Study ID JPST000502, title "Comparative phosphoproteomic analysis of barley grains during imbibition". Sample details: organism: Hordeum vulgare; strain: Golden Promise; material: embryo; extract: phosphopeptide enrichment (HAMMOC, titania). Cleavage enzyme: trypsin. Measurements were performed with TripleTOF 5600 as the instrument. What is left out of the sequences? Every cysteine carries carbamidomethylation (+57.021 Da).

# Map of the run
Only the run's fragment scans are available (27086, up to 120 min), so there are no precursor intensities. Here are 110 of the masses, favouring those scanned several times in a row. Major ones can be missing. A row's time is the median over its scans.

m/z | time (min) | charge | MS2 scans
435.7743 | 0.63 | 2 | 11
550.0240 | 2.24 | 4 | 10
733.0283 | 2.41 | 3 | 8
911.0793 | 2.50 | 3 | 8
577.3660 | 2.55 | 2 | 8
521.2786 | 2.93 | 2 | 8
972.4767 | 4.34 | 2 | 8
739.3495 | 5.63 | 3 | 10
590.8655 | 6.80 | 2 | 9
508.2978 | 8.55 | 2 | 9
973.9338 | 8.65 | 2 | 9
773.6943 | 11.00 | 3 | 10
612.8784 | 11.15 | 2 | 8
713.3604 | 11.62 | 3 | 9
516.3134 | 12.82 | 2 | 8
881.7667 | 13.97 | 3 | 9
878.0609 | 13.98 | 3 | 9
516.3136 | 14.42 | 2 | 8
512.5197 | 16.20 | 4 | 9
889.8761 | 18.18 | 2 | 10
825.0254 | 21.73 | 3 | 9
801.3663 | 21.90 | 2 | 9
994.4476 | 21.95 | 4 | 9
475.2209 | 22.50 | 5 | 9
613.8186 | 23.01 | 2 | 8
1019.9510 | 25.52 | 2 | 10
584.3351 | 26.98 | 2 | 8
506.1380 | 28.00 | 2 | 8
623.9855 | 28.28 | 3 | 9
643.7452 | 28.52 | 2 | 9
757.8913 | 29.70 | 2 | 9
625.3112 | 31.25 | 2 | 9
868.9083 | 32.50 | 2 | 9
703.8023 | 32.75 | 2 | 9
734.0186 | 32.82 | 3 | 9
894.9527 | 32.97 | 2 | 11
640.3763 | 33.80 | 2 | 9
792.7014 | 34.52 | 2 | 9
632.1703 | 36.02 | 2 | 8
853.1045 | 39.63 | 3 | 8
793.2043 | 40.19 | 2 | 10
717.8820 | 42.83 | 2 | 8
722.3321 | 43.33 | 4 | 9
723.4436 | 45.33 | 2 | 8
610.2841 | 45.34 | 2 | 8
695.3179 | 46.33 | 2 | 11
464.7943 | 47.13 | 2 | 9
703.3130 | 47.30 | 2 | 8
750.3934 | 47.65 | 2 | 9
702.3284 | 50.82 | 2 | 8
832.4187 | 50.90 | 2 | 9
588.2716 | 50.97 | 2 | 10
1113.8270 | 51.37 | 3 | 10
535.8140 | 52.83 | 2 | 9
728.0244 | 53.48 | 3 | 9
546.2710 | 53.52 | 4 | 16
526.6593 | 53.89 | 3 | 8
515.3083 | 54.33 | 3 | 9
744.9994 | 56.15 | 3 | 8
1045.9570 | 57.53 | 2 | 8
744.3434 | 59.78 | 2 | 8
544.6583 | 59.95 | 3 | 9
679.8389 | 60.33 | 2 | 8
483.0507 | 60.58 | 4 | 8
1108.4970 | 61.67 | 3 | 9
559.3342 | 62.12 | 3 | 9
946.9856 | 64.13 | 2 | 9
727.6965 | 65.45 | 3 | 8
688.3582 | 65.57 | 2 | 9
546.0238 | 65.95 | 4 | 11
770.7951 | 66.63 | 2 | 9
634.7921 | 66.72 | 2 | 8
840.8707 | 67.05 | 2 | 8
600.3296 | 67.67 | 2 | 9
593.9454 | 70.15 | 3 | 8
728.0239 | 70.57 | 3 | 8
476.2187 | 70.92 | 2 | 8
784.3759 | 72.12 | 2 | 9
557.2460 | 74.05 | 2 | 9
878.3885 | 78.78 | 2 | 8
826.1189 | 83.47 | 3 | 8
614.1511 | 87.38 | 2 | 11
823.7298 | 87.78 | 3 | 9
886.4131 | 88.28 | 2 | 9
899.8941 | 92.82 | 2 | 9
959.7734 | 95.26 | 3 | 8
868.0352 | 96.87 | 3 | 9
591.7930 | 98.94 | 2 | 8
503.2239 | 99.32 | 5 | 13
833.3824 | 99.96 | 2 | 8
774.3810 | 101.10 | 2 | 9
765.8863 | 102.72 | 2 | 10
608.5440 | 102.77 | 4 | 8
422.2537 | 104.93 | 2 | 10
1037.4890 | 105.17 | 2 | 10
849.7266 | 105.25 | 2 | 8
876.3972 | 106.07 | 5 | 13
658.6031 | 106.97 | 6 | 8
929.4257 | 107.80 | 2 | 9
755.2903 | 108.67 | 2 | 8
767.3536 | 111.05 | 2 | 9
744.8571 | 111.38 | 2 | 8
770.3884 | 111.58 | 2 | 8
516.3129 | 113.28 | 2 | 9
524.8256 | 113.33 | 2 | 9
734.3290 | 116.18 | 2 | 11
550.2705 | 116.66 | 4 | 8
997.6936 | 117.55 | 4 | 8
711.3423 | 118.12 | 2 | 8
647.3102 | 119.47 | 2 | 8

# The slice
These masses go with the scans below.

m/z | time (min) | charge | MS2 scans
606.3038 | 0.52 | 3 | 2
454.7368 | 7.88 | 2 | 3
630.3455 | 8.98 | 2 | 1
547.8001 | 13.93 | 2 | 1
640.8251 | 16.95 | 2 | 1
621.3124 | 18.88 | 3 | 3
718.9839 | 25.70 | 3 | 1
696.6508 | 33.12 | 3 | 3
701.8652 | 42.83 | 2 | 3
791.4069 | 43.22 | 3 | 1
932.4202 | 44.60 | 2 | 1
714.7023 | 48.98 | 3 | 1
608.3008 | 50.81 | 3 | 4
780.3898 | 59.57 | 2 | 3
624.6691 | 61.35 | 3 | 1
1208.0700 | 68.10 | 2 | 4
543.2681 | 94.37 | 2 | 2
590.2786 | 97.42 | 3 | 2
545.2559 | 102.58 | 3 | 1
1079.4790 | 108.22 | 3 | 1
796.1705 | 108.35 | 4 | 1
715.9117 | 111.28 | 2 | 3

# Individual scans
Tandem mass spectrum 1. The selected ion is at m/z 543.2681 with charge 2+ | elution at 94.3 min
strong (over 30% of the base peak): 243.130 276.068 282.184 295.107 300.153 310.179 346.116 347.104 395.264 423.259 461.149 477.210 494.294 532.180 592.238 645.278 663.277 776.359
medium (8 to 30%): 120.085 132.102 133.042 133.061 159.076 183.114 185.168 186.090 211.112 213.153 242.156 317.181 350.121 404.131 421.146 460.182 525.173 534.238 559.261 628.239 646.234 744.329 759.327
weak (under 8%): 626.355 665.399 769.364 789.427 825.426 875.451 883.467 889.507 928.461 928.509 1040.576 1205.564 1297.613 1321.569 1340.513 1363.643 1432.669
Fragment ions: 132.102 [y1]; 133.042 [imm(C(cam))]; 183.114 [a2]; 211.112 [b2]; 243.130 [y2-NH3]; 282.184 [a3]; 300.153 [y3-NH3]; 310.179 [b3]; 317.181 [y3]; 346.116 [CGQ internal]; 347.104 [ADC internal]; 395.264 [a4]; 423.259 [b4]; 460.182 [y4-NH3]; 477.210 [y4]; 494.294 [b5]; 592.238 [y5]; 645.278 [y6-H2O]; 663.277 [y6]; 759.327 [y7-NH3]; 769.364 [b7]; 776.359 [y7]
Putative peptide: (-17.03)-QVVIADCGQL (firm)

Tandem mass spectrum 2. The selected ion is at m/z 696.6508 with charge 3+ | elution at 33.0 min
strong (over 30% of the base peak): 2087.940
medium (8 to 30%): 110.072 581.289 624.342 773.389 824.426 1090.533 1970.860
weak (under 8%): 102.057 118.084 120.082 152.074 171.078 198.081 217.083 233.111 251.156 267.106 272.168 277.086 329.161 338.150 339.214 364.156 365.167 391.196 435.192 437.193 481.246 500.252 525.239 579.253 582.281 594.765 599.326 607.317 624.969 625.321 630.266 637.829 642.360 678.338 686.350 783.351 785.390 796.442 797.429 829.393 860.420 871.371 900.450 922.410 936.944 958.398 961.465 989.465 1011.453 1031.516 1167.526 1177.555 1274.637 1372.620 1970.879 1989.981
Fragment ions: 110.072 [imm(H)]; 233.111 [y2]; 339.214 [b3-H3PO4]; 437.193 [b3]; 481.246 [b9-H3PO4++]; 579.253 [y6]; 581.289 [b11-H3PO4++]; 594.765 [b10++]; 624.342 [b6-H3PO4]; 630.266 [b11++]; 637.829 [b12-H3PO4++]; 785.390 [b15-H3PO4++]; 824.426 [b8-H3PO4]; 829.393 [y8]; 900.450 [y9]; 922.410 [b8]; 936.944 [b18-H3PO4++]; 1090.533 [b10-H3PO4]; 1274.637 [b12-H3PO4]; 1372.620 [b12]; 1970.860 [b18]; 2087.940 [parent]
Putative peptide: RLS(+79.97)GLDAEHEAIHSASTDV (firm)

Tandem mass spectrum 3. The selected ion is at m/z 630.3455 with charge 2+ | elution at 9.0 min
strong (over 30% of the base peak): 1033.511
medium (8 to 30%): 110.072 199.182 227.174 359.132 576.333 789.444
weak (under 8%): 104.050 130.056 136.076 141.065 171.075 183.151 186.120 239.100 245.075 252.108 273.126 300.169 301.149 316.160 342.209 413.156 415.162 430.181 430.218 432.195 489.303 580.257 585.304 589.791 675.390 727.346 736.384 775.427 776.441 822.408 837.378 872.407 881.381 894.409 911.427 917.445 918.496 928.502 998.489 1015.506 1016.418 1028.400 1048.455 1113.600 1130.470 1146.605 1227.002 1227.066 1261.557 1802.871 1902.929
Fragment ions: 199.182 [a2]; 227.174 [b2]; 245.075 [DE internal]; 301.149 [NVS internal]; 489.303 [y4]; 576.333 [y5]; 789.444 [y7]; 918.496 [y8]; 1015.506 [y9-H2O]; 1033.511 [y9]; 1113.600 [b10]; 1146.605 [y10]
Putative peptide: LIDENVSTQLK (firm)

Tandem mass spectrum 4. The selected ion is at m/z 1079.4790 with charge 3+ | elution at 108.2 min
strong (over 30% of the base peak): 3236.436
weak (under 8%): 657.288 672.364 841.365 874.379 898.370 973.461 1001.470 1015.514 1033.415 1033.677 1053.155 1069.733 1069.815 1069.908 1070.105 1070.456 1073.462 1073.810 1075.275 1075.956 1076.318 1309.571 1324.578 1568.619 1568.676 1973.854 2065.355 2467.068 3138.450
Fragment ions: 657.288 [b6]; 672.364 [y7]; 841.365 [b16++]; 973.461 [a10]; 1001.470 [b10]; 1073.462 [parent-H2O+++]; 1073.810 [parent-NH3+++]; 1324.578 [b13]; 1568.676 [b15]; 2467.068 [b23-H3PO4]
Putative peptide: RGANEEASSVHADEDLNGPYERS(+79.97)PNATAAK (tentative)

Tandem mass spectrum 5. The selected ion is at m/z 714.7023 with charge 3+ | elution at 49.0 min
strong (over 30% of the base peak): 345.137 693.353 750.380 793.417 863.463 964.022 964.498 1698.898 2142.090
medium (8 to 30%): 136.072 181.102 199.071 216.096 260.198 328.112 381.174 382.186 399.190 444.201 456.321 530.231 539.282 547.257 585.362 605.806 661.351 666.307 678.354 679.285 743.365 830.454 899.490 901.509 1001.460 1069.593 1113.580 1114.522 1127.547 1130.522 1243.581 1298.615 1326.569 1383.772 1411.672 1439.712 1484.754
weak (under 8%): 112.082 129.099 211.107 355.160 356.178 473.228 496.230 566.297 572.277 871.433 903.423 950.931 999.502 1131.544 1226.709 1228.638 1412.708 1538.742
Fragment ions: 199.071 [b2-NH3]; 216.096 [b2]; 260.198 [y2]; 328.112 [b3-NH3]; 345.137 [b3]; 444.201 [b4]; 456.321 [y4]; 473.228 [LTEE internal]; 539.282 [b5-H2O]; 585.362 [y5]; 678.354 [y11++]; 793.417 [y13++]; 899.490 [y15++]; 964.022 [y16++]; 1113.580 [y9]; 1484.754 [y12]; 1698.898 [y14]; 2142.090 [parent]
Putative peptide: TNEVLTEEIQERDEPVLK (firm)

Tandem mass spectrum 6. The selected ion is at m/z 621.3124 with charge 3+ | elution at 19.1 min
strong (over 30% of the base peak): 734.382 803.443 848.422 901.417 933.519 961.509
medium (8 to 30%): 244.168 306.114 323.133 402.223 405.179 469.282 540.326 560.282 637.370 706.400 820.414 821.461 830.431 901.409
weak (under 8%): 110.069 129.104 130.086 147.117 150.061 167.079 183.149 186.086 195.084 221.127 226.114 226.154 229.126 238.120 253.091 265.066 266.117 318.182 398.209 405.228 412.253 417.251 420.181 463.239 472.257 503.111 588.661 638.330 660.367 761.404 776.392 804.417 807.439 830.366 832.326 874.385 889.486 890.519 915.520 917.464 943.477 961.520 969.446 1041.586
Fragment ions: 129.104 [y1-H2O]; 130.086 [y1-NH3]; 221.127 [a2]; 244.168 [y2]; 402.223 [y9-H3PO4++]; 405.228 [b3]; 412.253 [y4]; 469.282 [y5]; 472.257 [b9-H2O++]; 588.661 [parent-H3PO4+++]; 637.370 [y7]; 706.400 [y8-H3PO4]; 761.404 [b7]; 803.443 [y9-H3PO4]; 830.431 [b8-H2O]; 848.422 [b8]; 901.417 [y9]; 933.519 [a9]; 961.509 [b9]
Putative peptide: TFRPGTTSLPS(+79.97)PAGPAPK (firm)

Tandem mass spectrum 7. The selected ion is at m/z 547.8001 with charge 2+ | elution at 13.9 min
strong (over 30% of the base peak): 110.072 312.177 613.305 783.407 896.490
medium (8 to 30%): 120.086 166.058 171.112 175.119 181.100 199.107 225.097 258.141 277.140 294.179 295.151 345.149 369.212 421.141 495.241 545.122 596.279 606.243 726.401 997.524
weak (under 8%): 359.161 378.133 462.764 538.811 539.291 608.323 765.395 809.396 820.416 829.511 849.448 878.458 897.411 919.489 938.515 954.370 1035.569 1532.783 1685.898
Fragment ions: 110.072 [imm(H)]; 171.112 [a2]; 175.119 [y1]; 181.100 [b2-H2O]; 199.107 [b2]; 294.179 [b3-H2O]; 295.151 [y2-NH3]; 312.177 [y2]; 369.212 [b4]; 539.291 [parent-NH3++]; 596.279 [y5-NH3]; 613.305 [y5]; 765.395 [y7-H2O]; 783.407 [y7]; 896.490 [y8]
Putative peptide: PTIGISVDHR (firm)

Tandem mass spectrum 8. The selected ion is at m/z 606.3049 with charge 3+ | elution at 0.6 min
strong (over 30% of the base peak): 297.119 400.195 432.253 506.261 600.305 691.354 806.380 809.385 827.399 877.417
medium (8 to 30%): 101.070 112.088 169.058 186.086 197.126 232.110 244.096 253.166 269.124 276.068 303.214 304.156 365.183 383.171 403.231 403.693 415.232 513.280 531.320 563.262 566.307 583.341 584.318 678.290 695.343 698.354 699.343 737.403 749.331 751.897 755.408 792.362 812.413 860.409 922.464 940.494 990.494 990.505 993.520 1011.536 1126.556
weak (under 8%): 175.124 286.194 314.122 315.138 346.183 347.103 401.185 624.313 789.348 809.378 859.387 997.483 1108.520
Fragment ions: 101.070 [imm(Q)]; 112.088 [imm(R-NH3)]; 169.058 [b2-H2O]; 186.086 [GQ internal]; 297.119 [b3-H2O]; 303.214 [y2]; 346.183 [y5++]; 347.103 [ADC internal]; 400.195 [RQD internal]; 403.693 [y6++]; 415.232 [y3-NH3]; 432.253 [y3]; 506.261 [b9++]; 513.280 [LRQD internal]; 531.320 [y4]; 566.307 [b5-H2O]; 584.318 [b5]; 600.305 [parent-H2O+++]; 691.354 [y5]; 695.343 [y11++]; 749.331 [b13-NH3++]; 751.897 [y12++]; 789.348 [y6-NH3]; 806.380 [y6]; 809.385 [b7-H2O]; 827.399 [b7]; 860.409 [y7-NH3]; 877.417 [y7]; 922.464 [b8-H2O]; 940.494 [b8]; 990.505 [y8]; 993.520 [b9-H2O]; 1011.536 [b9]; 1108.520 [b10-H2O]; 1126.556 [b10]
Putative peptide: EGQLRQDLADCVERK (firm)

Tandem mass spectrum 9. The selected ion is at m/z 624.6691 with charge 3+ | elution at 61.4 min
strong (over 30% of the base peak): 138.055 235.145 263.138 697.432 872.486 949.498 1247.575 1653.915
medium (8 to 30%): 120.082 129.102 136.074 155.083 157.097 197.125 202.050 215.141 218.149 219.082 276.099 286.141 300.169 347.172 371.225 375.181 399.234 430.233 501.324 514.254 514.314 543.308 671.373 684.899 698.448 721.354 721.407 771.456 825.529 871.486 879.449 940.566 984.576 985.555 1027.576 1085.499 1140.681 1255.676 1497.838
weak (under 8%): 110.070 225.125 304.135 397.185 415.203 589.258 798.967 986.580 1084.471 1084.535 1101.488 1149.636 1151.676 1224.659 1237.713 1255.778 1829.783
Fragment ions: 155.083 [b2-CH4SO]; 219.082 [b2]; 276.099 [b3]; 286.141 [GVE internal]; 304.135 [M(+15.99)GV internal]; 501.324 [y5]; 684.899 [y13++]; 697.432 [y7]; 798.967 [y15++]; 825.529 [y8]; 940.566 [y9]; 1027.576 [y10]; 1140.681 [y11]; 1237.713 [y12-H2O]; 1255.676 [y12]; 1497.838 [y14]; 1653.915 [y16]
Putative peptide: AM(+15.99)GVELDLSDKPVGLGVR (firm)

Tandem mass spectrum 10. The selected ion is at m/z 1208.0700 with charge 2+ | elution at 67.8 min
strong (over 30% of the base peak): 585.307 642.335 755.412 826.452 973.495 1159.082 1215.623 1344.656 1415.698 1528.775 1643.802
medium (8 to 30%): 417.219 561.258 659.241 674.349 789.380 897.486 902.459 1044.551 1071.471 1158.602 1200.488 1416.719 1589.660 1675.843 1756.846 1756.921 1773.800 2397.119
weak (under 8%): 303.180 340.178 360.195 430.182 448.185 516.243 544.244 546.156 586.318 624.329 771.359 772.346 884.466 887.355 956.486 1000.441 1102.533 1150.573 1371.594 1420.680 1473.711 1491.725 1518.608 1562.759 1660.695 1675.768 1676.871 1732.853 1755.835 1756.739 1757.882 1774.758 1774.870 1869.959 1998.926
Fragment ions: 303.180 [y3]; 360.195 [y4]; 417.219 [y5]; 448.185 [b4-H3PO4]; 546.156 [b4]; 561.258 [b5-H3PO4]; 585.307 [y7]; 642.335 [y8]; 659.241 [b5]; 674.349 [b6-H3PO4]; 755.412 [y9]; 789.380 [b7-H3PO4]; 826.452 [y10]; 887.355 [b7]; 897.486 [y11]; 902.459 [b8-H3PO4]; 973.495 [b9-H3PO4]; 1000.441 [b8]; 1044.551 [y12]; 1071.471 [b9]; 1102.533 [b10-H3PO4]; 1158.602 [y13]; 1159.082 [parent-H3PO4++]; 1215.623 [y14]; 1344.656 [y15]; 1371.594 [b12]; 1415.698 [y16]; 1420.680 [b13-H3PO4]; 1491.725 [b14-H3PO4]; 1528.775 [y17]; 1562.759 [b15-H3PO4]; 1589.660 [b14]; 1643.802 [y18]; 1660.695 [b15]; 1675.843 [b16-H3PO4]; 1732.853 [b17-H3PO4]; 1756.921 [y19]; 1773.800 [b16]; 1869.959 [y20]; 1998.926 [b19]
Putative peptide: S(+79.97)YTNLLDLAEGNFAALGPAGGGAR (good); or SYT(+79.97)NLLDLAEGNFAALGPAGGGAR (speculative)

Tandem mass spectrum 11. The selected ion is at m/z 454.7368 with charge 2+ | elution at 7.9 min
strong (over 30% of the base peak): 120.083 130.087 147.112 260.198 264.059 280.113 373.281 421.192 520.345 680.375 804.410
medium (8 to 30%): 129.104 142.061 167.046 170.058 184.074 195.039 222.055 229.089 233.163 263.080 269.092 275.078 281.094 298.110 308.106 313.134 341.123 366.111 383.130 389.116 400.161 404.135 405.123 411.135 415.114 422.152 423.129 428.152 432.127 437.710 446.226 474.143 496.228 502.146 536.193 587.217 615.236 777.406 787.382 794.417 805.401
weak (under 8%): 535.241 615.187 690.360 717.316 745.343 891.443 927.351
Fragment ions: 120.083 [imm(F)]; 130.087 [y1-NH3]; 147.112 [y1]; 229.089 [b2]; 260.198 [y2]; 373.281 [y3]; 389.116 [b3]; 446.226 [parent-NH3++]; 520.345 [y4]; 536.193 [b4]; 680.375 [y5]; 794.417 [y6]
Putative peptide: NNCFLIK (firm)

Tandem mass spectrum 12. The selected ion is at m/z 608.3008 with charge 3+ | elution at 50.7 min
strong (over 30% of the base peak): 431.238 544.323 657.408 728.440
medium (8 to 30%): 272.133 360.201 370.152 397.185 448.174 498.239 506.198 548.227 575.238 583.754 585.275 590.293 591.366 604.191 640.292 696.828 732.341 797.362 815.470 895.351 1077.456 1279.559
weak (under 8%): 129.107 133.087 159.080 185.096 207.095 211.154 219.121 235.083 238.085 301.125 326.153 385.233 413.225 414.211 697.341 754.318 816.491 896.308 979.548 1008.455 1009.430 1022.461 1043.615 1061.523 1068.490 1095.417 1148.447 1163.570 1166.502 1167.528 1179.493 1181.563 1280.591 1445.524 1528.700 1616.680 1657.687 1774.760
Fragment ions: 272.133 [y2-NH3]; 360.201 [y3]; 413.225 [y4-H2O]; 414.211 [y4-NH3]; 431.238 [y4]; 448.174 [b7++]; 498.239 [b4-H2O]; 544.323 [y5]; 548.227 [b9++]; 575.238 [b10-NH3++]; 583.754 [b10++]; 585.275 [b5-H3PO4]; 640.292 [b11++]; 657.408 [y6]; 696.828 [b12++]; 728.440 [y7]; 732.341 [b13++]; 797.362 [b7-H3PO4]; 815.470 [y8]; 895.351 [b7]; 1068.490 [b10-H3PO4]; 1077.456 [b9-H2O]; 1166.502 [b10]; 1279.559 [b11]
Putative peptide: KYHSS(+79.97)PDISALIAANR (fair); or KYHS(+79.97)SPDISALIAANR (speculative)

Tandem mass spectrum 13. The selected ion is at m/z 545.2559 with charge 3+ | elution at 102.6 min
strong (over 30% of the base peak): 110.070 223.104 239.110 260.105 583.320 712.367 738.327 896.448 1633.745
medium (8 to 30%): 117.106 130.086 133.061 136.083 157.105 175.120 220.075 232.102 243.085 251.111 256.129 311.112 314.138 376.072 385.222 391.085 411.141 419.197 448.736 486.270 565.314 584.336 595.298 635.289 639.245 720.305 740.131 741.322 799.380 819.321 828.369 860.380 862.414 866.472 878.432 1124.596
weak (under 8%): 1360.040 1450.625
Fragment ions: 110.070 [imm(H)]; 130.086 [y1-NH3]; 260.105 [b2]; 314.138 [PSE internal]; 385.222 [y3]; 486.270 [y4]; 565.314 [y5-H2O]; 583.320 [y5]; 712.367 [y6]; 720.305 [b6-H2O]; 738.327 [b6]; 799.380 [y7]; 878.432 [y8-H2O]; 896.448 [y8]
Putative peptide: VCSYLDPSEPTHTK (firm)

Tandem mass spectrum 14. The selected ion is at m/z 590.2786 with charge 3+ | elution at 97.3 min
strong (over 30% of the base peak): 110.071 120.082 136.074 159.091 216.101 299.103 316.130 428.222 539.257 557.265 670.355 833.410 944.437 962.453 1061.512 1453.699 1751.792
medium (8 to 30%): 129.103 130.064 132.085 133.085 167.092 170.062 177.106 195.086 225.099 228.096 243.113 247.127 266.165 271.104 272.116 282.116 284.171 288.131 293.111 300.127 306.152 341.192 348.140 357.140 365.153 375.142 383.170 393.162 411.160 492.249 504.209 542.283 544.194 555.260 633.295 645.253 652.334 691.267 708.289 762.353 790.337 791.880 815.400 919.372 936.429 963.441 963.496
Fragment ions: 110.071 [imm(H)]; 120.082 [imm(F)]; 129.103 [y1-H2O]; 136.074 [imm(Y)]; 159.091 [imm(W)]; 167.092 [GH-CO internal]; 195.086 [GH internal]; 282.116 [SGH internal]; 284.171 [y2]; 288.131 [a2]; 293.111 [EY internal]; 316.130 [b2]; 341.192 [y3]; 411.160 [ESGH internal]; 428.222 [y4]; 504.209 [b4]; 539.257 [y5-H2O]; 557.265 [y5]; 652.334 [y6-H2O]; 670.355 [y6]; 708.289 [b6]; 791.880 [y14++]; 815.400 [y7-H2O]; 833.410 [y7]; 944.437 [y8-H2O]; 962.453 [y8]; 1061.512 [y9]; 1453.699 [y13]
Putative peptide: WETSGFVEYIESGHK (firm)

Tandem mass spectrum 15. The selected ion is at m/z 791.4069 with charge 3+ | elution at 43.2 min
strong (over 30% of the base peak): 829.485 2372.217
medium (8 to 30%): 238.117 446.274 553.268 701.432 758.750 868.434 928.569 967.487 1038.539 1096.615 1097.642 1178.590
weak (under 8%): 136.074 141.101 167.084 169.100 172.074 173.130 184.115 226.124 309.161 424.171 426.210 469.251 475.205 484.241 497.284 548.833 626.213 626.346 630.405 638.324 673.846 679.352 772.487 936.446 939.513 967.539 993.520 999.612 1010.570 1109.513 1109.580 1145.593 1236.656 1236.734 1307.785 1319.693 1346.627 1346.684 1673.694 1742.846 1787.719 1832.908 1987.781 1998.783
Fragment ions: 169.100 [PA internal]; 172.074 [NG internal]; 426.210 [b8-NH3++]; 446.274 [y4]; 497.284 [b4]; 548.833 [y12++]; 630.405 [y6]; 638.324 [b13-H3PO4++]; 673.846 [b14-H3PO4++]; 701.432 [y7]; 758.750 [parent-H3PO4+++]; 772.487 [y8]; 829.485 [y9]; 868.434 [b8]; 928.569 [y10]; 939.513 [a9]; 967.487 [b9]; 999.612 [y11]; 1038.539 [b10]; 1109.580 [b11]; 1178.590 [b12-H3PO4]; 1236.734 [y14-H3PO4]; 1346.684 [b14-H3PO4]; 1742.846 [b18]; 2372.217 [parent]
Putative peptide: RKPDENGAVAAS(+79.97)PAVGAAALGLTR (firm)

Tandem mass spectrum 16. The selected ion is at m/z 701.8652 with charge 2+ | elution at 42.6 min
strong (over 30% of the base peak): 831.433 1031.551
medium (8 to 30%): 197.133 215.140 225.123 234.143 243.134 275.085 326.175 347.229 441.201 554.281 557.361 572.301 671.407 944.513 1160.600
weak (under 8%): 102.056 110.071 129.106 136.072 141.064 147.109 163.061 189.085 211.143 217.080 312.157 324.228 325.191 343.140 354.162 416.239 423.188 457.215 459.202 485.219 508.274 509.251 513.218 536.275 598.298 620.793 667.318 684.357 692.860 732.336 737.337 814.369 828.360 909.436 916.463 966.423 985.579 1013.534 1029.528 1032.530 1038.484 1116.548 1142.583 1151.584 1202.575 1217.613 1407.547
Fragment ions: 102.056 [a1]; 189.085 [ES-CO internal]; 211.143 [PI internal]; 215.140 [a2]; 217.080 [ES internal]; 225.123 [b2-H2O]; 234.143 [y2]; 243.134 [b2]; 324.228 [PII internal]; 347.229 [y3]; 354.162 [b3-H2O]; 441.201 [b4-H2O]; 459.202 [b4]; 485.219 [ICNP internal]; 554.281 [b5-H2O]; 557.361 [y5]; 572.301 [b5]; 671.407 [y6]; 692.860 [parent-H2O++]; 732.336 [b6]; 828.360 [b7-H2O]; 831.433 [y7]; 944.513 [y8]; 1013.534 [y9-H2O]; 1031.551 [y9]; 1038.484 [b9-H2O]; 1142.583 [y10-H2O]; 1151.584 [b10-H2O]; 1160.600 [y10]
Putative peptide: ELESICNPIISK (tentative); or ELESLCNPIISK (tentative)

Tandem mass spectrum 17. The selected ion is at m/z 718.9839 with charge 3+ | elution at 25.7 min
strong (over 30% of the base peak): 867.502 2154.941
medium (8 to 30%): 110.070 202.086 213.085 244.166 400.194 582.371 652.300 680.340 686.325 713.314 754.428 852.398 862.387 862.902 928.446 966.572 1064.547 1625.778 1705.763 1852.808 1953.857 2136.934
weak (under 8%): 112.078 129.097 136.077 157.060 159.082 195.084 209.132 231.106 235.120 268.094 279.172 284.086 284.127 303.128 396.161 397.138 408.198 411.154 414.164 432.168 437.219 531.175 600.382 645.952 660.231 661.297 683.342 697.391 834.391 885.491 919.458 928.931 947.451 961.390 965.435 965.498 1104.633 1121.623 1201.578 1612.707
Fragment ions: 110.070 [imm(H)]; 136.077 [imm(Y)]; 202.086 [b2]; 244.166 [y2]; 303.128 [b3]; 414.164 [b4-H2O]; 432.168 [b4]; 582.371 [y5-H3PO4]; 680.340 [y5]; 686.325 [parent-H3PO4+++]; 697.391 [y6-H3PO4]; 713.314 [parent-NH3+++]; 754.428 [y7-H3PO4]; 834.391 [y7-H2O]; 852.398 [y7]; 862.387 [y14++]; 867.502 [y8-H3PO4]; 928.446 [y16-H3PO4++]; 966.572 [y9-H3PO4]; 1064.547 [y9]; 1625.778 [y14-H3PO4]; 1705.763 [y14-H2O]; 1852.808 [y15]; 1953.857 [y16]; 2154.941 [parent]
Putative peptide: SNTEEDDYHVIGDLRS(+79.97)PK (firm)

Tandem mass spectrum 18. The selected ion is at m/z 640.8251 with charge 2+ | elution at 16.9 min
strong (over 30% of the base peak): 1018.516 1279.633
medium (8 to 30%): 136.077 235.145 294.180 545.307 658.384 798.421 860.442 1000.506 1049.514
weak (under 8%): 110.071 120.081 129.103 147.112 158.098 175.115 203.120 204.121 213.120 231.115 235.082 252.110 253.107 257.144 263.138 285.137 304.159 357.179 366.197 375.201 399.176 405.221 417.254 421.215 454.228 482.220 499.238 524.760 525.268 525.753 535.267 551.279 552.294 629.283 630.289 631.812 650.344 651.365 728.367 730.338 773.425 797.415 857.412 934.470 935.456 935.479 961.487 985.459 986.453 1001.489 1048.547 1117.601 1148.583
Fragment ions: 136.077 [imm(Y)]; 235.145 [a2]; 263.138 [b2]; 304.159 [y2]; 421.215 [b4]; 545.307 [y4]; 631.812 [parent-H2O++]; 658.384 [y5]; 773.425 [y6]; 860.442 [y7]; 961.487 [y8]; 1000.506 [y9-H2O]; 1001.489 [y9-NH3]; 1018.516 [y9]; 1117.601 [y10]
Putative peptide: YVGTSDLQLER (firm)

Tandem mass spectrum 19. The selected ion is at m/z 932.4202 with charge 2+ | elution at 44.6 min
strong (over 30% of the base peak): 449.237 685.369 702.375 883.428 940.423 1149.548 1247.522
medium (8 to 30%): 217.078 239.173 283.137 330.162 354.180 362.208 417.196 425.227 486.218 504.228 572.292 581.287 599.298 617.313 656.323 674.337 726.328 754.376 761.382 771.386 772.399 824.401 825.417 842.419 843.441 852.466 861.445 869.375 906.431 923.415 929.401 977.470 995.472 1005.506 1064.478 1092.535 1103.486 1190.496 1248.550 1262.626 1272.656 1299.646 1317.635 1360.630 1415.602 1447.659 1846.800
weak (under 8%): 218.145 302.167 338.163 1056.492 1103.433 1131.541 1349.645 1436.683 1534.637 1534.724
Fragment ions: 217.078 [b2]; 302.167 [a3]; 330.162 [b3]; 362.208 [y4]; 417.196 [b4]; 449.237 [y5]; 486.218 [b5-H2O]; 504.228 [b5]; 599.298 [b6-H2O]; 617.313 [b6]; 656.323 [b7-H2O]; 674.337 [b7]; 702.375 [y8]; 761.382 [b8]; 771.386 [y9-H3PO4]; 869.375 [y9]; 883.428 [parent-H3PO4++]; 906.431 [b9-H2O]; 923.415 [parent-H2O++]; 940.423 [y10]; 977.470 [b10-H2O]; 995.472 [b10]; 1005.506 [y11-H3PO4]; 1064.478 [b11-H3PO4]; 1092.535 [y12-H3PO4]; 1103.486 [y11]; 1149.548 [y13-H3PO4]; 1190.496 [y12]; 1247.522 [y13]; 1262.626 [y14-H3PO4]; 1317.635 [b14-H3PO4]; 1349.645 [y15-H3PO4]; 1360.630 [y14]; 1415.602 [b14]; 1436.683 [y16-H3PO4]; 1447.659 [y15]
Putative peptide: TDLSSLGSYAS(+79.97)PGVSGSAK (firm)

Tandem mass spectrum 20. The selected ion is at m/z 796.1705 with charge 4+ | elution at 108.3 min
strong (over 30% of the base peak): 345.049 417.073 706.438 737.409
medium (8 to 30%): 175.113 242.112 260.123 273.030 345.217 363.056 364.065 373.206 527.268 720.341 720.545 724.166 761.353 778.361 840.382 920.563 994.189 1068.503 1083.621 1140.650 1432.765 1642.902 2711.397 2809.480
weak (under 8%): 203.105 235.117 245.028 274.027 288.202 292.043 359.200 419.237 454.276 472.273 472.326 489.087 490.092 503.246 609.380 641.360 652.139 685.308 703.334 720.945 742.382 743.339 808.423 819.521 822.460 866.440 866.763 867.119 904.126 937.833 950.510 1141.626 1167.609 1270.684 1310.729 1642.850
Fragment ions: 203.105 [b2]; 242.112 [b3-H2O]; 260.123 [b3]; 288.202 [y2]; 373.206 [b4]; 472.273 [b5]; 472.326 [y4]; 609.380 [y5]; 706.438 [y6]; 819.521 [y7]; 866.440 [y24+++]; 904.126 [b26+++]; 920.563 [y8]; 1083.621 [y9]; 1140.650 [y10]; 1432.765 [y12]; 1642.902 [y14]; 2809.480 [y26]
Putative peptide: TTGIVLDSGDGVSHTVPIYEGYTLPHAILR (firm)

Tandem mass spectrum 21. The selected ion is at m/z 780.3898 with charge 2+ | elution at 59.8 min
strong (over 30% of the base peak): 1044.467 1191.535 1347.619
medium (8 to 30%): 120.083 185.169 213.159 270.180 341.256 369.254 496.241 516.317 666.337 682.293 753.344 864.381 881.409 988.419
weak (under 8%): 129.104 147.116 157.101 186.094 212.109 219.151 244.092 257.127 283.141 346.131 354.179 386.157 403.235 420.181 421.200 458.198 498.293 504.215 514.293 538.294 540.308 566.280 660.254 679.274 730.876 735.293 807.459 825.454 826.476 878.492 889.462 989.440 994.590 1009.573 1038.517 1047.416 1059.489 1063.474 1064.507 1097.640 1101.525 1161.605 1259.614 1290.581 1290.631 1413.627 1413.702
Fragment ions: 120.083 [imm(F)]; 129.104 [y1-H2O]; 213.159 [b2]; 270.180 [b3]; 341.256 [a4]; 369.254 [b4]; 403.235 [VGVF internal]; 496.241 [y4]; 516.317 [b5]; 682.293 [y6]; 753.344 [y7]; 864.381 [y8-NH3]; 878.492 [b8]; 881.409 [y8]; 1044.467 [y9]; 1191.535 [y10]; 1290.581 [y11]; 1347.619 [y12]
Putative peptide: IVGVFYQAGEYADK (firm)

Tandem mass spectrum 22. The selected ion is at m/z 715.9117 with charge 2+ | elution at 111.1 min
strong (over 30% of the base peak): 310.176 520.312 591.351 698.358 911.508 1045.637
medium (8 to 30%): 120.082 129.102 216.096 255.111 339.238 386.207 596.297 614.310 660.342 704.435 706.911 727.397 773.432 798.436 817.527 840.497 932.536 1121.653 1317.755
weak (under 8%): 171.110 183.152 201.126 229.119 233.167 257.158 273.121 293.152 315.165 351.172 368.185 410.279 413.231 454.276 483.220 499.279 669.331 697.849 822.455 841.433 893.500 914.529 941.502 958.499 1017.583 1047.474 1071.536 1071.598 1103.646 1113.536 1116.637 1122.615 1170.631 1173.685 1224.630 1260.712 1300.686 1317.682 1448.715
Fragment ions: 171.110 [b2]; 216.096 [SQ internal]; 229.119 [LD internal]; 255.111 [GSQ-H2O internal]; 273.121 [GSQ internal]; 293.152 [y2-NH3]; 310.176 [y2]; 339.238 [PIK internal]; 386.207 [b4]; 499.279 [b5]; 520.312 [y4]; 591.351 [y5]; 596.297 [b6-H2O]; 614.310 [b6]; 704.435 [y6]; 706.911 [parent-H2O++]; 727.397 [b7]; 817.527 [y7]; 840.497 [b8]; 893.500 [b9-H2O]; 911.508 [b9]; 914.529 [y8-H2O]; 932.536 [y8]; 1045.637 [y9]; 1103.646 [b11-H2O]; 1121.653 [b11]; 1173.685 [y10]; 1260.712 [y11]; 1317.755 [y12]
Putative peptide: LGSQLDILAPIKY (fair); or LGSQIDILAPIKY (speculative)

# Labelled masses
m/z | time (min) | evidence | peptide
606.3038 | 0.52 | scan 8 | EGQLRQDLADCVERK
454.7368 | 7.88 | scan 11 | NNCFLIK
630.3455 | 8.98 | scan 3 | LIDENVSTQLK
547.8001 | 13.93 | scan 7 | PTIGISVDHR
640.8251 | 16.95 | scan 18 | YVGTSDLQLER
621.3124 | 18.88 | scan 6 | TFRPGTTSLPS(+79.97)PAGPAPK
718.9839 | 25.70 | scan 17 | SNTEEDDYHVIGDLRS(+79.97)PK
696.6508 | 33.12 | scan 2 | RLS(+79.97)GLDAEHEAIHSASTDV
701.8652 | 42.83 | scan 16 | ELESICNPIISK (I or L uncertain)
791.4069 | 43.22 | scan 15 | RKPDENGAVAAS(+79.97)PAVGAAALGLTR
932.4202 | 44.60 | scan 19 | TDLSSLGSYAS(+79.97)PGVSGSAK
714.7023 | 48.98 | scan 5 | TNEVLTEEIQERDEPVLK
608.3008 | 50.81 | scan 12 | KYHSS(+79.97)PDISALIAANR (site uncertain)
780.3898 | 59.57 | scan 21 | IVGVFYQAGEYADK
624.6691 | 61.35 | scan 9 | AM(+15.99)GVELDLSDKPVGLGVR
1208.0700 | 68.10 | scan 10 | S(+79.97)YTNLLDLAEGNFAALGPAGGGAR (site uncertain)
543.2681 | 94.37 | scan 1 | (-17.03)-QVVIADCGQL
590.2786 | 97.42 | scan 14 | WETSGFVEYIESGHK
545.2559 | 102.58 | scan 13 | VCSYLDPSEPTHTK
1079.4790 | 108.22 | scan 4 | RGANEEASSVHADEDLNGPYERS(+79.97)PNATAAK (uncertain)
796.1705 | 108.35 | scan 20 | TTGIVLDSGDGVSHTVPIYEGYTLPHAILR
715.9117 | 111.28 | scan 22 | LGSQLDILAPIKY (I or L uncertain)